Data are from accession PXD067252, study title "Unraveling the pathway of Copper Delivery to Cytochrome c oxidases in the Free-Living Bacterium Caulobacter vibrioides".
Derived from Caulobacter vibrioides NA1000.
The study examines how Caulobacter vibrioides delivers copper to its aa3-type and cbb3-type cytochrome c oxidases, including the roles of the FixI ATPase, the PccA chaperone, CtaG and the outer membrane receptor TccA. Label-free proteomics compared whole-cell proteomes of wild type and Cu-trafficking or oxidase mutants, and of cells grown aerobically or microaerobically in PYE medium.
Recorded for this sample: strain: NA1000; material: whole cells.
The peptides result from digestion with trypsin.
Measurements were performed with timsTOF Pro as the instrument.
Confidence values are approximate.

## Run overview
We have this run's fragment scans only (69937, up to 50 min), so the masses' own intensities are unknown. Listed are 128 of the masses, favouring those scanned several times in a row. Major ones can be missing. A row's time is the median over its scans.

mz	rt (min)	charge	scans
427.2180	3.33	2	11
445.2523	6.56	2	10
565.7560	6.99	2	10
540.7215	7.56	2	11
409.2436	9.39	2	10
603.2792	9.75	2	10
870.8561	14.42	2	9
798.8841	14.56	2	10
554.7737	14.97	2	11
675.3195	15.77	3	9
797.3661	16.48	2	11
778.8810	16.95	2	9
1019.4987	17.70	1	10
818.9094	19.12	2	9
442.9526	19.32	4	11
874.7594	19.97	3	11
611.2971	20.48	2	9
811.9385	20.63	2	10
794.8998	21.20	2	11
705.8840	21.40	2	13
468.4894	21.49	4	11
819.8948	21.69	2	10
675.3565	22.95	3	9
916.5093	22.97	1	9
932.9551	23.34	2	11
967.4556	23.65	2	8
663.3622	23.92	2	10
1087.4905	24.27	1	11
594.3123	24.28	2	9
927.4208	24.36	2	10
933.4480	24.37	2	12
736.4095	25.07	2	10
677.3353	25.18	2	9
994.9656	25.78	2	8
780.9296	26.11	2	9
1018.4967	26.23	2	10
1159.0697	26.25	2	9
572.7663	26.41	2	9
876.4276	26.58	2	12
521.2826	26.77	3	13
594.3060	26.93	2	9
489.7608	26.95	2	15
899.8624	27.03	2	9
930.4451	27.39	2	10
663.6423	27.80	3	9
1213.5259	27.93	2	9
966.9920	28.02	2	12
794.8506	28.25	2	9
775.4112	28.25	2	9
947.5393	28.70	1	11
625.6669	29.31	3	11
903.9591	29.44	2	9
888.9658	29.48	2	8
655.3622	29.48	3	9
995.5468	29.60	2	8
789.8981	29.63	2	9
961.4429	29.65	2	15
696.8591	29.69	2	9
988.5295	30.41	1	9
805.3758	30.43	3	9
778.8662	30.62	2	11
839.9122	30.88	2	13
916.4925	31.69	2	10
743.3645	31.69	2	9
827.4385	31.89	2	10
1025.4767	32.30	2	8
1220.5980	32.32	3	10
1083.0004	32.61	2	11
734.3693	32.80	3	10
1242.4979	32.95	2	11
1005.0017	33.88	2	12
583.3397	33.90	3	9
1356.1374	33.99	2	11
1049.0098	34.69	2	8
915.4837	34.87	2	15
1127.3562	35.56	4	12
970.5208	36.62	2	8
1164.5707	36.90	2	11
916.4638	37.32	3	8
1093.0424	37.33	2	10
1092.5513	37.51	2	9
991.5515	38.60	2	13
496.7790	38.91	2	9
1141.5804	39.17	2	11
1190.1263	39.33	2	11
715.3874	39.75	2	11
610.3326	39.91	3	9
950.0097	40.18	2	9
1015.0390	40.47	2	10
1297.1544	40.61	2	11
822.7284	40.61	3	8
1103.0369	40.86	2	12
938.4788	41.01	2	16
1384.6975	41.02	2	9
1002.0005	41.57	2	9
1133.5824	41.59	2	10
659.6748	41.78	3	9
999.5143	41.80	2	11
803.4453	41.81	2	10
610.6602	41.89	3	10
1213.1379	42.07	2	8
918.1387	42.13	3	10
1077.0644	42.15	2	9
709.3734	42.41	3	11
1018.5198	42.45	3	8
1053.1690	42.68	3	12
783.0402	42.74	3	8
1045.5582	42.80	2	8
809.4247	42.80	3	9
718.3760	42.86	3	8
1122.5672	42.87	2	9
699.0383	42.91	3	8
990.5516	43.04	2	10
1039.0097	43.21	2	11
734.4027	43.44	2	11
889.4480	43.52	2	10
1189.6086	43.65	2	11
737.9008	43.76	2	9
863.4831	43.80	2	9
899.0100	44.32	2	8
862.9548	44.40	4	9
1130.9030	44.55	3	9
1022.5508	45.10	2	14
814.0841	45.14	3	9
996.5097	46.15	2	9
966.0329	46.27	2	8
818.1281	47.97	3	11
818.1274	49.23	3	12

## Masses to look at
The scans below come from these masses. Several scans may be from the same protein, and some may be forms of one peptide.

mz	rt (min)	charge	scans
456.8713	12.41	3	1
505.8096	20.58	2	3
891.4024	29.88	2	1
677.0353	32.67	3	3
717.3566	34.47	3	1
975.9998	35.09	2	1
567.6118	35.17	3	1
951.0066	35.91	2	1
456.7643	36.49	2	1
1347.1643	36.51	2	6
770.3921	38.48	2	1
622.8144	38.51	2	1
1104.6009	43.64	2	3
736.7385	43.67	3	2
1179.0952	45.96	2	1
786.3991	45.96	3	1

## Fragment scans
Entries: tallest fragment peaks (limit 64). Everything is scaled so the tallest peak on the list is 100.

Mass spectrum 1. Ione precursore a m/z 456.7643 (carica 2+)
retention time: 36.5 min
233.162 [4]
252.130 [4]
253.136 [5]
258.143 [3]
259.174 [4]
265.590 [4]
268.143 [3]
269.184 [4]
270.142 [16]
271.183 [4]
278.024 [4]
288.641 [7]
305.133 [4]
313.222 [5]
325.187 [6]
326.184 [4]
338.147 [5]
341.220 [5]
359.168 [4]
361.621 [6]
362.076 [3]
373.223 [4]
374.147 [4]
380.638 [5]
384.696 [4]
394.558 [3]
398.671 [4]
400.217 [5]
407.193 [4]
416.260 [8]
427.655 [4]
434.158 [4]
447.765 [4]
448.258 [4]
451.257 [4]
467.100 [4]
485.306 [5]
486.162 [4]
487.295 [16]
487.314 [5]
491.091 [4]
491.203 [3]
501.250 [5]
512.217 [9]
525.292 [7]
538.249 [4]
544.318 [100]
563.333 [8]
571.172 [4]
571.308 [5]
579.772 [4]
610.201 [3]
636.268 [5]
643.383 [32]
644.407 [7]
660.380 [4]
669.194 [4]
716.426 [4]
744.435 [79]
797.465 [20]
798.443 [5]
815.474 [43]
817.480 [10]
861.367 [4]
Interpretation: PATVGAIQR (prob. 99%)
Annotation:
m/z 252.130: b3-H2O
m/z 258.143: int(TVG)
m/z 270.142: b3
m/z 416.260: y3
m/z 447.765: p-H2O++
m/z 448.258: p-NH3++
m/z 487.295: y4
m/z 544.318: y5
m/z 643.383: y6
m/z 744.435: y7
m/z 797.465: y8-H2O
m/z 798.443: y8-NH3
m/z 815.474: y8

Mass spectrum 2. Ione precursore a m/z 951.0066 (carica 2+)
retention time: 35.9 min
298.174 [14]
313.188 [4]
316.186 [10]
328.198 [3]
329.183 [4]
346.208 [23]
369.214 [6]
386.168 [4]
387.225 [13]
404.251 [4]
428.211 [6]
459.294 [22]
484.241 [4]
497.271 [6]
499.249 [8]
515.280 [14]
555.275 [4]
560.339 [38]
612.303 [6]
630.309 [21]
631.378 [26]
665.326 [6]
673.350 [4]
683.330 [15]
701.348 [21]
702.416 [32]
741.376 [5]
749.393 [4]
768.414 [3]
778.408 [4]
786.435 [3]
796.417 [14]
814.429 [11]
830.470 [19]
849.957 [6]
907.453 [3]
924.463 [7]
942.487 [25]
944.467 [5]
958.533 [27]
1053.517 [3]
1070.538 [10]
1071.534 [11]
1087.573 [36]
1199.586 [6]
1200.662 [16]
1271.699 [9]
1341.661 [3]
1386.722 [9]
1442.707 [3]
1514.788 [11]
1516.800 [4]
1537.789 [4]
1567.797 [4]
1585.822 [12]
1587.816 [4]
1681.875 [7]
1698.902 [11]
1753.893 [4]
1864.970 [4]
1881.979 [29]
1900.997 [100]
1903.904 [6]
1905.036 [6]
Interpretation: TTIAQDALEQQAATLQAK (prob. 99%)
Annotation:
m/z 298.174: b3-H2O
m/z 313.188: int(IAQ)
m/z 316.186: b3
m/z 328.198: y3-H2O
m/z 329.183: y3-NH3
m/z 346.208: y3
m/z 369.214: b4-H2O
m/z 386.168: int(EQQ)
m/z 387.225: b4
m/z 428.211: int(IAQD)
m/z 459.294: y4
m/z 497.271: b5-H2O
m/z 499.249: int(LEQQ)
m/z 515.280: b5
m/z 560.339: y5
m/z 612.303: b6-H2O
m/z 630.309: b6
m/z 631.378: y6
m/z 673.350: a7
m/z 683.330: b7-H2O
m/z 701.348: b7
m/z 702.416: y7
m/z 749.393: y14-NH3++
m/z 786.435: a8
m/z 796.417: b8-H2O
m/z 814.429: b8
m/z 830.470: y8
m/z 849.957: y16++
m/z 942.487: p-NH3++
m/z 958.533: y9
m/z 1053.517: b10-H2O
m/z 1070.538: y10-NH3
m/z 1071.534: b10
m/z 1087.573: y10
m/z 1199.586: b11
m/z 1200.662: y11
m/z 1271.699: y12
m/z 1341.661: b13
m/z 1386.722: y13
m/z 1442.707: b14
m/z 1514.788: y14
m/z 1537.789: b15-H2O
m/z 1567.797: y15-H2O
m/z 1585.822: y15
m/z 1681.875: y16-NH3
m/z 1698.902: y16
m/z 1900.997: p

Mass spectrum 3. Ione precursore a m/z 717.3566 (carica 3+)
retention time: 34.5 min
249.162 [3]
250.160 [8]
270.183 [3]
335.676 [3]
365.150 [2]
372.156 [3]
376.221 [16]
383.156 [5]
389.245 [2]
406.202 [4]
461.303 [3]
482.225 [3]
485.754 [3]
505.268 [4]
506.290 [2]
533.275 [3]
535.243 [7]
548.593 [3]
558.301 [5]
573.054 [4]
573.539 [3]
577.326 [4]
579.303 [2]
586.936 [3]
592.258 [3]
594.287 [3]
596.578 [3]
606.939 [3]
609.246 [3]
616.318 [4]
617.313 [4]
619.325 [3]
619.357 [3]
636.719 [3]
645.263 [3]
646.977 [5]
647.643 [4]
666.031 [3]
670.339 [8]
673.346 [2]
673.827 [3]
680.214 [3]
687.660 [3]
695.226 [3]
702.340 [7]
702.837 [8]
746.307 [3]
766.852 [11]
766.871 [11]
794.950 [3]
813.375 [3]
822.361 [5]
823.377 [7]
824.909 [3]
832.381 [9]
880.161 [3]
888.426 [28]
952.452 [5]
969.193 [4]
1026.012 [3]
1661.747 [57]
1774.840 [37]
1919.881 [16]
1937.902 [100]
Interpretation: VIYLEEGDYVALDHDSRR (prob. 99%)
Annotation:
m/z 335.676: y5++
m/z 376.221: b3
m/z 533.275: y4
m/z 535.243: int(YLEE)
m/z 616.318: y10++
m/z 670.339: y5
m/z 673.827: y11++
m/z 702.340: y12++
m/z 702.837: y12++ iso1
m/z 766.852: y13++
m/z 822.361: y14-H2O++
m/z 952.452: y8-NH3
m/z 1026.012: y17++
m/z 1661.747: y14
m/z 1774.840: y15
m/z 1919.881: y16-H2O
m/z 1937.902: y16

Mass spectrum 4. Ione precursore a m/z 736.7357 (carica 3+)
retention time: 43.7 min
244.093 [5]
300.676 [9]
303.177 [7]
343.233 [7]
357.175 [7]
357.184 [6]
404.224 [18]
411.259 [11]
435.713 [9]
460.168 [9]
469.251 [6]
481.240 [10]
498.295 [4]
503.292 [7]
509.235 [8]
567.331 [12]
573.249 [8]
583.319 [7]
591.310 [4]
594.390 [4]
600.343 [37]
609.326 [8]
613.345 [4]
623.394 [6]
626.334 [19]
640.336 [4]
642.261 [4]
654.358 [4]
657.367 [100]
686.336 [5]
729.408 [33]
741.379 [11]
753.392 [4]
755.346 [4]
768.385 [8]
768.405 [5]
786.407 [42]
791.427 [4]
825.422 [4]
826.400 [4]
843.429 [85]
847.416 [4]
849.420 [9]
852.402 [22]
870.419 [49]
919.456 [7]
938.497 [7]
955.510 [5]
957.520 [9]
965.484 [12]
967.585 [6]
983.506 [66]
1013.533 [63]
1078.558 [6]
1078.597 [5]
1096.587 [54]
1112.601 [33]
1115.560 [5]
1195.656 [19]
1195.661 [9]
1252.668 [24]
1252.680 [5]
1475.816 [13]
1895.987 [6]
Interpretation: PLSISENEILVGLGEGPVTQR (prob. 99%)
Annotation:
m/z 244.093: int(EN)
m/z 300.676: y5++
m/z 303.177: y2
m/z 357.175: int(NEI)
m/z 404.224: y3
m/z 411.259: b4
m/z 460.168: int(SENE)
m/z 498.295: b5
m/z 503.292: y4
m/z 583.319: y5-NH3
m/z 600.343: y5
m/z 609.326: b6-H2O
m/z 613.345: y12++
m/z 640.336: y6-NH3
m/z 657.367: y6
m/z 741.379: b7
m/z 768.405: y7-H2O
m/z 786.407: y7
m/z 791.427: y15++
m/z 825.422: y8-H2O
m/z 826.400: y8-NH3
m/z 843.429: y8
m/z 852.402: b8-H2O
m/z 870.419: b8
m/z 938.497: y9-H2O
m/z 955.510: a9
m/z 965.484: b9-H2O
m/z 983.506: b9
m/z 1013.533: y10
m/z 1096.587: b10
m/z 1112.601: y11
m/z 1195.656: b11
m/z 1252.680: b12

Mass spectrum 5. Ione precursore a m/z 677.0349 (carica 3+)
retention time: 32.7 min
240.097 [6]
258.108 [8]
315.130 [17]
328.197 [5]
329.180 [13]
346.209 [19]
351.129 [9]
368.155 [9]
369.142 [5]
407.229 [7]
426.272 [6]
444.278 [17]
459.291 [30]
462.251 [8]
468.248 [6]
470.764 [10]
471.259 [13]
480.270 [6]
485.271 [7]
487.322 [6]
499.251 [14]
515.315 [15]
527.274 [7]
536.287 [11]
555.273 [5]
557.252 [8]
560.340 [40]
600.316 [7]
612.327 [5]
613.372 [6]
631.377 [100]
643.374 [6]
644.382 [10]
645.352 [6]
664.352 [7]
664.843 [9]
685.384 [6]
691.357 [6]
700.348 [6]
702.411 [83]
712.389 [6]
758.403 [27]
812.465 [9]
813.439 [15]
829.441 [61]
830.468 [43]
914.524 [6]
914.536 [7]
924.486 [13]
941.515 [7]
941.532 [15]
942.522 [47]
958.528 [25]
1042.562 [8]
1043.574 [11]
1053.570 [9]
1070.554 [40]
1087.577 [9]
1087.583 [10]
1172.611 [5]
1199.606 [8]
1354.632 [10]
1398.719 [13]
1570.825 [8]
Compared with scan 2, the neutral mass is about 128.08 Da heavier. The peaks in common include that scan's y3, y4, y5, y6, y7, y8, y9 and y10. Moved by the same mass: that scan's b3 to 444.278 (b4 here), b4 to 515.315 (b5 here), b5 to 643.374 (b6 here), b6 to 758.403 (b7 here), b7 to 829.441 (b8 here).
Interpretation: KTTIAQDALEQQAATLQAK (prob. 99%)
Annotation:
m/z 240.097: int(EQ-H2O)
m/z 258.108: int(EQ)
m/z 315.130: int(AQD)
m/z 328.197: y3-H2O
m/z 329.180: y3-NH3
m/z 346.209: y3
m/z 407.229: y8-NH3++
m/z 426.272: b4-H2O
m/z 444.278: b4
m/z 459.291: y4
m/z 470.764: y9-H2O++
m/z 471.259: y9-NH3++
m/z 487.322: a5
m/z 499.251: int(LEQQ)
m/z 515.315: b5
m/z 527.274: b10-H2O++
m/z 536.287: b10++
m/z 560.340: y5
m/z 600.316: b11++
m/z 613.372: y6-H2O
m/z 631.377: y6
m/z 643.374: b6
m/z 664.352: b12++
m/z 685.384: y7-NH3
m/z 691.357: b13-NH3++
m/z 702.411: y7
m/z 758.403: b7
m/z 812.465: y8-H2O
m/z 813.439: y8-NH3
m/z 829.441: b8
m/z 830.468: y8
m/z 914.524: a9
m/z 941.515: y9-NH3
m/z 942.522: b9
m/z 958.528: y9
m/z 1053.570: b10-H2O
m/z 1070.554: y10-NH3
m/z 1087.577: y10
m/z 1199.606: b11
m/z 1398.719: b13
m/z 1570.825: b15

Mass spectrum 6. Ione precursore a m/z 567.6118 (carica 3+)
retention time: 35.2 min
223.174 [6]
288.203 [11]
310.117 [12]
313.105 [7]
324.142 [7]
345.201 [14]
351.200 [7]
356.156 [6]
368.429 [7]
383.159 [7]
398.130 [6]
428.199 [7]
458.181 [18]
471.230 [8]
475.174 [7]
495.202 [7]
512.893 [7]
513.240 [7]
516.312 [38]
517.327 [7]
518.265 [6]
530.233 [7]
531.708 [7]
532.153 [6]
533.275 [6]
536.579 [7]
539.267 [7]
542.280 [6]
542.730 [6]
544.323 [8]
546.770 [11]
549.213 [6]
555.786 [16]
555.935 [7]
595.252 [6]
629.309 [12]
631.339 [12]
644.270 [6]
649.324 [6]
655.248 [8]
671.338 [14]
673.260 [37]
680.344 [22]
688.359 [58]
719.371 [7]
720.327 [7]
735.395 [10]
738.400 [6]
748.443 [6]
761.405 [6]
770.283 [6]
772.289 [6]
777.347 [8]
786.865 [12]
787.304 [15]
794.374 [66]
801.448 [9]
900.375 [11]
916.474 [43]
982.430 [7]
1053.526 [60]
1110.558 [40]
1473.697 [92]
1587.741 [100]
Interpretation: INDTFGHDIGDEVLR (prob. 99%)
Annotation:
m/z 288.203: y2
m/z 310.117: int(GHD)
m/z 516.312: y4
m/z 518.265: y9-H2O++
m/z 546.770: y10-H2O++
m/z 555.786: y10++
m/z 629.309: y11++
m/z 631.339: y5
m/z 671.338: y6-NH3
m/z 688.359: y6
m/z 794.374: y14++
m/z 801.448: y7
m/z 900.375: b8
m/z 916.474: y8
m/z 1053.526: y9
m/z 1110.558: y10
m/z 1473.697: y13
m/z 1587.741: y14

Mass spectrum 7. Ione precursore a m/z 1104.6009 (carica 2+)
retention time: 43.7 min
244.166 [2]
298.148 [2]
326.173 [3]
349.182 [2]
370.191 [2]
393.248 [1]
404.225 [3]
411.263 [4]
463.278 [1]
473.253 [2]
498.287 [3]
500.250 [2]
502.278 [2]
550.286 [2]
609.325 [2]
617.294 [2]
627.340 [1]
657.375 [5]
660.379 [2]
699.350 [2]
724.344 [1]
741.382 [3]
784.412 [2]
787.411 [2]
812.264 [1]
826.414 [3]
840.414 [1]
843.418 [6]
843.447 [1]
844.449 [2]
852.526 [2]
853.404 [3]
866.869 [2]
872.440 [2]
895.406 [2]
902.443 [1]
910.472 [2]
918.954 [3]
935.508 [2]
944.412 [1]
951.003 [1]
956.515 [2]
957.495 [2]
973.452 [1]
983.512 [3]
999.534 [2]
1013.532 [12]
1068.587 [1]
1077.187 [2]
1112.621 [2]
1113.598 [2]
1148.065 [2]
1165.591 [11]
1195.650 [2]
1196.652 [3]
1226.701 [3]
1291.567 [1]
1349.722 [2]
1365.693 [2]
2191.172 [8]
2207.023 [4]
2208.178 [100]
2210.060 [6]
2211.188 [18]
Same neutral mass as scan 4, at another charge and at about the same time. Recurring here: that scan's b7, b9, b11, y3, y6, y8, y10 and y11.
Interpretation: PLSISENEILVGLGEGPVTQR (prob. 99%)
Annotation:
m/z 393.248: b4-H2O
m/z 404.225: y3
m/z 411.263: b4
m/z 498.287: b5
m/z 609.325: b6-H2O
m/z 627.340: b6
m/z 657.375: y6
m/z 724.344: b7-NH3
m/z 741.382: b7
m/z 826.414: y8-NH3
m/z 843.418: y8
m/z 853.404: b8-NH3
m/z 956.515: y9
m/z 983.512: b9
m/z 999.534: y19++
m/z 1013.532: y10
m/z 1112.621: y11
m/z 1195.650: b11

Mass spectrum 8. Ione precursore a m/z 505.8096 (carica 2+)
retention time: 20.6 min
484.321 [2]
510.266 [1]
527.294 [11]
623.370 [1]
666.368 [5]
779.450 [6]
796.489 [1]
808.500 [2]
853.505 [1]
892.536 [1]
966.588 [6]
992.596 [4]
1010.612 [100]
Interpretation: TLIRPPASR (prob. 90%)
Annotation:
m/z 484.321: b4
m/z 510.266: y5-NH3
m/z 527.294: y5
m/z 666.368: y6-NH3
m/z 779.450: y7-NH3
m/z 796.489: y7
m/z 892.536: y8-NH3
m/z 1010.612: p

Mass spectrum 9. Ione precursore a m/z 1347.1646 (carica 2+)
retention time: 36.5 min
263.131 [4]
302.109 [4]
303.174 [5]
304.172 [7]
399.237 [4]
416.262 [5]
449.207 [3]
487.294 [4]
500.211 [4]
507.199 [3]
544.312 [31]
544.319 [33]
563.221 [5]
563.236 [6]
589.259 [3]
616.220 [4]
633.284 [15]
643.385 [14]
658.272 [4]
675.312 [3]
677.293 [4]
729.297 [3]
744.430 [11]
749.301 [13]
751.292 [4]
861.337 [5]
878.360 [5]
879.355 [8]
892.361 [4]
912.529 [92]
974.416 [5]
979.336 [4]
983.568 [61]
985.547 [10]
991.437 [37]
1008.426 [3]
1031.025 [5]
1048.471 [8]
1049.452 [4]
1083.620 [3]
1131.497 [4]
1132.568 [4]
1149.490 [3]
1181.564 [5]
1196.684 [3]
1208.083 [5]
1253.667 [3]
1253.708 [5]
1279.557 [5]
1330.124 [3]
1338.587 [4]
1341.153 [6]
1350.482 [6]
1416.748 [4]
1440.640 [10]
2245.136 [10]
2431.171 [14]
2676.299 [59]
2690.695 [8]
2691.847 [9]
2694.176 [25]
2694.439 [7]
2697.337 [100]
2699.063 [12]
Against scan 1, the neutral mass is about 1780.80 Da heavier. Shared peaks include scan 1's y3, y4, y5, y6 and y7.
Interpretation: YVADNADEIGTQYGNVAPATVGAIQR (prob. 99%)
Annotation:
m/z 303.174: y2
m/z 399.237: y3-NH3
m/z 416.262: y3
m/z 449.207: b4
m/z 487.294: y4
m/z 544.319: y5
m/z 563.236: b5
m/z 643.385: y6
m/z 744.430: y7
m/z 749.301: b7
m/z 861.337: b8-NH3
m/z 878.360: b8
m/z 912.529: y9
m/z 974.416: b9-NH3
m/z 983.568: y10
m/z 991.437: b9
m/z 1048.471: b10
m/z 1131.497: b11-H2O
m/z 1149.490: b11
m/z 1196.684: y12
m/z 1253.708: y13
m/z 1416.748: y14
m/z 1440.640: b13
m/z 2245.136: y22
m/z 2431.171: y24

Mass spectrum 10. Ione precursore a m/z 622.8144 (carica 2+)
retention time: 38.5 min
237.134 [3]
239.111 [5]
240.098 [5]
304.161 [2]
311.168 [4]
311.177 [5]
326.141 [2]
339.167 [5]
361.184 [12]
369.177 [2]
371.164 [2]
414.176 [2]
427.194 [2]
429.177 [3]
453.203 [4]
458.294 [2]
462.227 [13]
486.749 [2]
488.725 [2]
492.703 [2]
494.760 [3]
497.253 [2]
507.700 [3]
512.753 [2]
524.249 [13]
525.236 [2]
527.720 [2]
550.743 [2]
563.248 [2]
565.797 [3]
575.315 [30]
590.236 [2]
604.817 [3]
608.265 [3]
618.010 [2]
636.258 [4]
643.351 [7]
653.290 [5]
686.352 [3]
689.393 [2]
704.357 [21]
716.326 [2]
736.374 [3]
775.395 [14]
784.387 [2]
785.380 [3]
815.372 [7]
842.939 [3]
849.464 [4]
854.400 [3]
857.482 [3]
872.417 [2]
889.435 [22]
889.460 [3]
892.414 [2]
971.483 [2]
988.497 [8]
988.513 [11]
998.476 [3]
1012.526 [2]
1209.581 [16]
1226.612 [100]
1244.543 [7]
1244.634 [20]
Interpretation: QQVNAELTGER (prob. 99%)
Annotation:
m/z 239.111: b2-H2O
m/z 240.098: b2-NH3
m/z 304.161: y2
m/z 339.167: b3-NH3
m/z 361.184: y3
m/z 453.203: b4-NH3
m/z 462.227: y4
m/z 494.760: y9++
m/z 524.249: b5-NH3
m/z 575.315: y5
m/z 653.290: b6-NH3
m/z 686.352: y6-H2O
m/z 704.357: y6
m/z 775.395: y7
m/z 872.417: y8-NH3
m/z 889.435: y8
m/z 971.483: y9-NH3
m/z 988.513: y9

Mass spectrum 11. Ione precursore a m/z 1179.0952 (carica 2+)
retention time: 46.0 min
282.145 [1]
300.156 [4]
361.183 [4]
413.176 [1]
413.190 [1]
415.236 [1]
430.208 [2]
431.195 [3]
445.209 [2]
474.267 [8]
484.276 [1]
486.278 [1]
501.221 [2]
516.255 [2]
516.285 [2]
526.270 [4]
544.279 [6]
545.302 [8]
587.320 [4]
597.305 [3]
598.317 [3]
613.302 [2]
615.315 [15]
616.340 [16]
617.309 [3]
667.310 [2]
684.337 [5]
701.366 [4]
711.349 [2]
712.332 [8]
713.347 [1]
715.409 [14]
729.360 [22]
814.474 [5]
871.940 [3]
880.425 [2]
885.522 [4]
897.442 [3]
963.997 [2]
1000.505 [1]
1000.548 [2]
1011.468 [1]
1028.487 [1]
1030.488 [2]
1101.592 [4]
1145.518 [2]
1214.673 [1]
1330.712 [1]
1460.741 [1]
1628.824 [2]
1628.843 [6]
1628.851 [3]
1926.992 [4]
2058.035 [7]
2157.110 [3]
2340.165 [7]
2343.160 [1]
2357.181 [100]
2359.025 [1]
Interpretation: EAVMLANPAMDITDAVVAALDAR (prob. 99%)
Annotation:
m/z 282.145: b3-H2O
m/z 300.156: b3
m/z 361.183: y3
m/z 413.190: b4-H2O
m/z 415.236: int(AVML)
m/z 431.195: b4
m/z 474.267: y4
m/z 516.285: a5
m/z 526.270: b5-H2O
m/z 544.279: b5
m/z 545.302: y5
m/z 587.320: a6
m/z 597.305: b6-H2O
m/z 615.315: b6
m/z 616.340: y6
m/z 701.366: a7
m/z 711.349: b7-H2O
m/z 712.332: b7-NH3
m/z 715.409: y7
m/z 729.360: b7
m/z 814.474: y8
m/z 871.940: y17++
m/z 880.425: b9-NH3
m/z 885.522: y9
m/z 897.442: b9
m/z 963.997: y19++
m/z 1000.548: y10
m/z 1011.468: b10-NH3
m/z 1028.487: b10
m/z 1101.592: y11
m/z 1214.673: y12
m/z 1460.741: y14
m/z 1628.824: y16
m/z 1926.992: y19
m/z 2058.035: y20
m/z 2157.110: y21
m/z 2357.181: p

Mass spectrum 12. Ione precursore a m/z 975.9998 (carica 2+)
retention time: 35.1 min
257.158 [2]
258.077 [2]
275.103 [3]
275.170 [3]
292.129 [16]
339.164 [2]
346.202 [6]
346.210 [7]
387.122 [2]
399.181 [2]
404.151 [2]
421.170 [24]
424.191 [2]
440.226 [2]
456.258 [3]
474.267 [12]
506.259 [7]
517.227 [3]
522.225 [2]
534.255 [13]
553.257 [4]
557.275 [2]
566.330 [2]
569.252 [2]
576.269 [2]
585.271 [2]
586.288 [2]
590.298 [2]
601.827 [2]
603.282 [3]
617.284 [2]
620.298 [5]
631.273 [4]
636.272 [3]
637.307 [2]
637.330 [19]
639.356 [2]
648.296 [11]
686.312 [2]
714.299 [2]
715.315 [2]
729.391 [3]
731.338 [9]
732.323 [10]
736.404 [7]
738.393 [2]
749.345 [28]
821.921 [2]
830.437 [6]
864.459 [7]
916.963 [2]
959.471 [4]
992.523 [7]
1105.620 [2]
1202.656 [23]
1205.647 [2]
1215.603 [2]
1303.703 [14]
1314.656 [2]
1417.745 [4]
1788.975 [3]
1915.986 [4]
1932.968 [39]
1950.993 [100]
Interpretation: YQELNTPIQQVYQAQK (prob. 99%)
Annotation:
m/z 275.103: b2-NH3
m/z 275.170: y2
m/z 292.129: b2
m/z 346.210: y3
m/z 404.151: b3-NH3
m/z 421.170: b3
m/z 456.258: y4-H2O
m/z 474.267: y4
m/z 506.259: a4
m/z 517.227: b4-NH3
m/z 534.255: b4
m/z 566.330: int(PIQQV)
m/z 601.827: y10++
m/z 620.298: y5-NH3
m/z 631.273: b5-NH3
m/z 637.330: y5
m/z 648.296: b5
m/z 729.391: int(PIQQVY)
m/z 731.338: b6-H2O
m/z 732.323: b6-NH3
m/z 736.404: y6
m/z 749.345: b6
m/z 821.921: y14-NH3++
m/z 830.437: y14++
m/z 864.459: y7
m/z 959.471: b8
m/z 992.523: y8
m/z 1105.620: y9
m/z 1202.656: y10
m/z 1215.603: b10
m/z 1303.703: y11
m/z 1314.656: b11
m/z 1417.745: y12
m/z 1950.993: p

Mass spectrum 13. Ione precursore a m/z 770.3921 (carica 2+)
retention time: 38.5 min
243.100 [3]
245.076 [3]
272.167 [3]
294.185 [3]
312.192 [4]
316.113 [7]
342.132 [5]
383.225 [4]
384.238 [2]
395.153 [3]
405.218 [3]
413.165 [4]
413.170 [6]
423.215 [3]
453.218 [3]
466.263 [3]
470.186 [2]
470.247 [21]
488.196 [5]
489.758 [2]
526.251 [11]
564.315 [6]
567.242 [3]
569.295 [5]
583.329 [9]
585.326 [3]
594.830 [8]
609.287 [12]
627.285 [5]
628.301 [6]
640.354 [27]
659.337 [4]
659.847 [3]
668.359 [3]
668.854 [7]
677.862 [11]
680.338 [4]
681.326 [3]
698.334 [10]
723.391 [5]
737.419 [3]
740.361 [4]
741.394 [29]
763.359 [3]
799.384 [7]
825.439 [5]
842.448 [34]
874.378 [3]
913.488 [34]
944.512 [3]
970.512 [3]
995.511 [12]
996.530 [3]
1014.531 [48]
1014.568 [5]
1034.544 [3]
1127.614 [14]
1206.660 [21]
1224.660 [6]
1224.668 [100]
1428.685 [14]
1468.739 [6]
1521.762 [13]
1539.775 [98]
Interpretation: ADEPLTATTGIGHTR (prob. 99%)
Annotation:
m/z 245.076: int(DE)
m/z 312.192: int(PLT)
m/z 316.113: b3
m/z 342.132: int(DEP)
m/z 395.153: b4-H2O
m/z 413.165: b4
m/z 453.218: y4-NH3
m/z 470.247: y4
m/z 526.251: b5
m/z 564.315: y11++
m/z 583.329: y5
m/z 585.326: int(PLTATT)
m/z 609.287: b6-H2O
m/z 640.354: y6
m/z 668.359: y13-H2O++
m/z 698.334: b7
m/z 723.391: y7-H2O
m/z 741.394: y7
m/z 799.384: b8
m/z 842.448: y8
m/z 913.488: y9
m/z 996.530: y10-H2O
m/z 1014.531: y10
m/z 1127.614: y11
m/z 1206.660: y12-H2O
m/z 1224.668: y12
m/z 1468.739: y14
m/z 1539.775: p

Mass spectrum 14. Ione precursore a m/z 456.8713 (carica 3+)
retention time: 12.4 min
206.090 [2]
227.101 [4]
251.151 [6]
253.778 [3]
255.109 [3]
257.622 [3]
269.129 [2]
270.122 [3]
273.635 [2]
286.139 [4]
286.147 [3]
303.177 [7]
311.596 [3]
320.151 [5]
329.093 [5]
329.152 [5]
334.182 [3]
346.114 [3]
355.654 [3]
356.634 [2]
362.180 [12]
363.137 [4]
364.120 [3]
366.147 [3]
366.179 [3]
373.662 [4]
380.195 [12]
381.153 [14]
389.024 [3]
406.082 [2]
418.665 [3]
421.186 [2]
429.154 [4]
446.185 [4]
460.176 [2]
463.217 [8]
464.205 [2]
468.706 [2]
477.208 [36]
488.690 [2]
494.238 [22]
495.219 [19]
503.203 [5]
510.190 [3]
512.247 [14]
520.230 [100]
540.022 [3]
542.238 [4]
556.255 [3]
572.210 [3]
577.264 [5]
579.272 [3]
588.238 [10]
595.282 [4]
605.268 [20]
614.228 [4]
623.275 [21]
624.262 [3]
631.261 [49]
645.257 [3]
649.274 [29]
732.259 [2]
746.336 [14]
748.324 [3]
Interpretation: EIHDQPEGC[+57.0215]QR (prob. 99%)
Annotation:
m/z 227.101: int(PE)
m/z 251.151: int(IH)
m/z 286.147: y2-NH3
m/z 303.177: y2
m/z 362.180: b3-H2O
m/z 366.179: int(IHD)
m/z 373.662: y6++
m/z 380.195: b3
m/z 381.153: int(HDQ)
m/z 446.185: y3-NH3
m/z 463.217: y3
m/z 477.208: b4-H2O
m/z 494.238: int(IHDQ)
m/z 495.219: b4
m/z 503.203: y4-NH3
m/z 520.230: y4
m/z 572.210: int(PEGC[+57.0215]Q)
m/z 595.282: a5
m/z 605.268: b5-H2O
m/z 623.275: b5
m/z 631.261: y5-H2O
m/z 649.274: y5
m/z 746.336: y6

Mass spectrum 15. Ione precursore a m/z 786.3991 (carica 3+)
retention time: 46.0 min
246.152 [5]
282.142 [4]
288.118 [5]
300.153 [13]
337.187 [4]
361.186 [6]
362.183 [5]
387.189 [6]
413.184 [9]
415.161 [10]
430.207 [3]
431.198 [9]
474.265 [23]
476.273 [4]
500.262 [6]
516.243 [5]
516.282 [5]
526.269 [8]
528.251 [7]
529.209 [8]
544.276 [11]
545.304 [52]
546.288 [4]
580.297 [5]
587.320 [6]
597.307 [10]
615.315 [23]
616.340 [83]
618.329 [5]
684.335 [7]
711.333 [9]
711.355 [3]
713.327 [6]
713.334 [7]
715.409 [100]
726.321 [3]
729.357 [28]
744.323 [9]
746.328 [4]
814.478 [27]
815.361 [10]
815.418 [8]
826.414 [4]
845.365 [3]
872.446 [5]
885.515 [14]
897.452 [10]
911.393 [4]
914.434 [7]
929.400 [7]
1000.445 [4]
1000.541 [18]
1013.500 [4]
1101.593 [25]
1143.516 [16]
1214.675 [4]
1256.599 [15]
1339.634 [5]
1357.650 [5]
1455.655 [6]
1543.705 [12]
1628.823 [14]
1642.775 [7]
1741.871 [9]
The same neutral mass as scan 11, in a different charge state and at about the same time. The peaks in common include scan 11's y6, y7, y8, y9, y10, y11, y12 and y16.
Interpretation: EAVMLANPAMDITDAVVAALDAR (prob. 99%)
Annotation:
m/z 246.152: y2
m/z 282.142: b3-H2O
m/z 288.118: int(TDA)
m/z 300.153: b3
m/z 361.186: y3
m/z 387.189: int(TDAV)
m/z 413.184: b4-H2O
m/z 415.161: int(PAMD)
m/z 431.198: b4
m/z 474.265: y4
m/z 516.282: a5
m/z 526.269: b5-H2O
m/z 528.251: int(PAMDI)
m/z 544.276: b5
m/z 545.304: y5
m/z 587.320: a6
m/z 597.307: b6-H2O
m/z 615.315: b6
m/z 616.340: y6
m/z 711.355: b7-H2O
m/z 715.409: y7
m/z 729.357: b7
m/z 814.478: y8
m/z 826.414: b8
m/z 885.515: y9
m/z 897.452: b9
m/z 1000.541: y10
m/z 1101.593: y11
m/z 1143.516: b11
m/z 1214.675: y12
m/z 1256.599: b12
m/z 1339.634: b13-H2O
m/z 1357.650: b13
m/z 1455.655: b14-NH3
m/z 1543.705: b15
m/z 1628.823: y16
m/z 1642.775: b16
m/z 1741.871: b17

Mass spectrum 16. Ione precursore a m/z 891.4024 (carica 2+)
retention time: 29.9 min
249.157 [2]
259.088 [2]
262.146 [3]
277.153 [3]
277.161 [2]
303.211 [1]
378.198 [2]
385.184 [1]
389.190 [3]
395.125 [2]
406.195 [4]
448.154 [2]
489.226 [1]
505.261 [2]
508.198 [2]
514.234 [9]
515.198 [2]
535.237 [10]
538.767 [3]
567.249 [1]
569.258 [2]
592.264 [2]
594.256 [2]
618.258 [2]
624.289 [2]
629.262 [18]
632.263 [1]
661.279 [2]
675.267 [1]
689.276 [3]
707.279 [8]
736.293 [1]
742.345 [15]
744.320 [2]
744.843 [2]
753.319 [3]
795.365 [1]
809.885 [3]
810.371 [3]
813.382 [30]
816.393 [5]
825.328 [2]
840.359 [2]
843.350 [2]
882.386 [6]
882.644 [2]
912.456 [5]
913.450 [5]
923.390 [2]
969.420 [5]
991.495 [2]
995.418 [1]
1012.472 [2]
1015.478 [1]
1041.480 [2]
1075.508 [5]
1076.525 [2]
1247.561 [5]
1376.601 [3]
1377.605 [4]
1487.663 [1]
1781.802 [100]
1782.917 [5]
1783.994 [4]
Interpretation: YLEEGDYVALDHDSR (prob. 99%)
Annotation:
m/z 249.157: a2
m/z 262.146: y2
m/z 277.153: b2
m/z 378.198: a3
m/z 406.195: b3
m/z 514.234: y4
m/z 535.237: b4
m/z 592.264: b5
m/z 624.289: y11++
m/z 629.262: y5
m/z 689.276: b6-H2O
m/z 707.279: b6
m/z 742.345: y6
m/z 744.320: y13-H2O++
m/z 753.319: y13++
m/z 795.365: y7-H2O
m/z 809.885: y14++
m/z 813.382: y7
m/z 882.386: p-H2O++
m/z 912.456: y8
m/z 969.420: b8
m/z 1075.508: y9
m/z 1247.561: y11
m/z 1376.601: y12
m/z 1377.605: y12 iso1
m/z 1487.663: y13-H2O
m/z 1781.802: p

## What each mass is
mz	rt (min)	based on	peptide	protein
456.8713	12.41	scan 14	EIHDQPEGC[+57.0215]QR	glmS
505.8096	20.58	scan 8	TLIRPPASR	HerA helicase-related ATPase (A0A0H3C2P9)
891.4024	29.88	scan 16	YLEEGDYVALDHDSR	glmS
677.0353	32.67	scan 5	KTTIAQDALEQQAATLQAK	OmpH-like outer membrane protein (A0A0H3C992)
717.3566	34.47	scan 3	VIYLEEGDYVALDHDSRR	glmS
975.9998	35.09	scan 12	YQELNTPIQQVYQAQK	OmpH-like outer membrane protein (A0A0H3C992)
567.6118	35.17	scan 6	INDTFGHDIGDEVLR	pleD
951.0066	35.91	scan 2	TTIAQDALEQQAATLQAK	OmpH-like outer membrane protein (A0A0H3C992)
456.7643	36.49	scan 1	PATVGAIQR	HerA helicase-related ATPase (A0A0H3C2P9)
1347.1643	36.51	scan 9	YVADNADEIGTQYGNVAPATVGAIQR	HerA helicase-related ATPase (A0A0H3C2P9)
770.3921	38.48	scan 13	ADEPLTATTGIGHTR	glmS
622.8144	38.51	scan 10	QQVNAELTGER	OmpH-like outer membrane protein (A0A0H3C992)
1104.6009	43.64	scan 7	PLSISENEILVGLGEGPVTQR	HerA helicase-related ATPase (A0A0H3C2P9)
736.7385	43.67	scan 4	PLSISENEILVGLGEGPVTQR	HerA helicase-related ATPase (A0A0H3C2P9)
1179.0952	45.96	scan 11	EAVMLANPAMDITDAVVAALDAR	OmpH-like outer membrane protein (A0A0H3C992)
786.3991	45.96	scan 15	EAVMLANPAMDITDAVVAALDAR	OmpH-like outer membrane protein (A0A0H3C992)

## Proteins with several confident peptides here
- Scans 1, 4, 7, 8 and 9: 4 peptides of HerA helicase-related ATPase (CCNA_00088, A0A0H3C2P9). These scans cover residues 2-22, 163-188 and 381-389 of its 514 residues.
- Scans 2, 5, 10, 11, 12 and 15: 5 peptides of OmpH-like outer membrane protein (CCNA_01991, A0A0H3C992). These scans cover residues 72-82, 96-114, 141-156 and 164-186 of its 212 residues.
- Scans 3, 13, 14 and 16: 4 peptides of Glutamine--fructose-6-phosphate aminotransferase [isomerizing] (glmS, Q9ABV2). These scans cover residues 59-73, 203-220 and 255-265 of its 606 residues.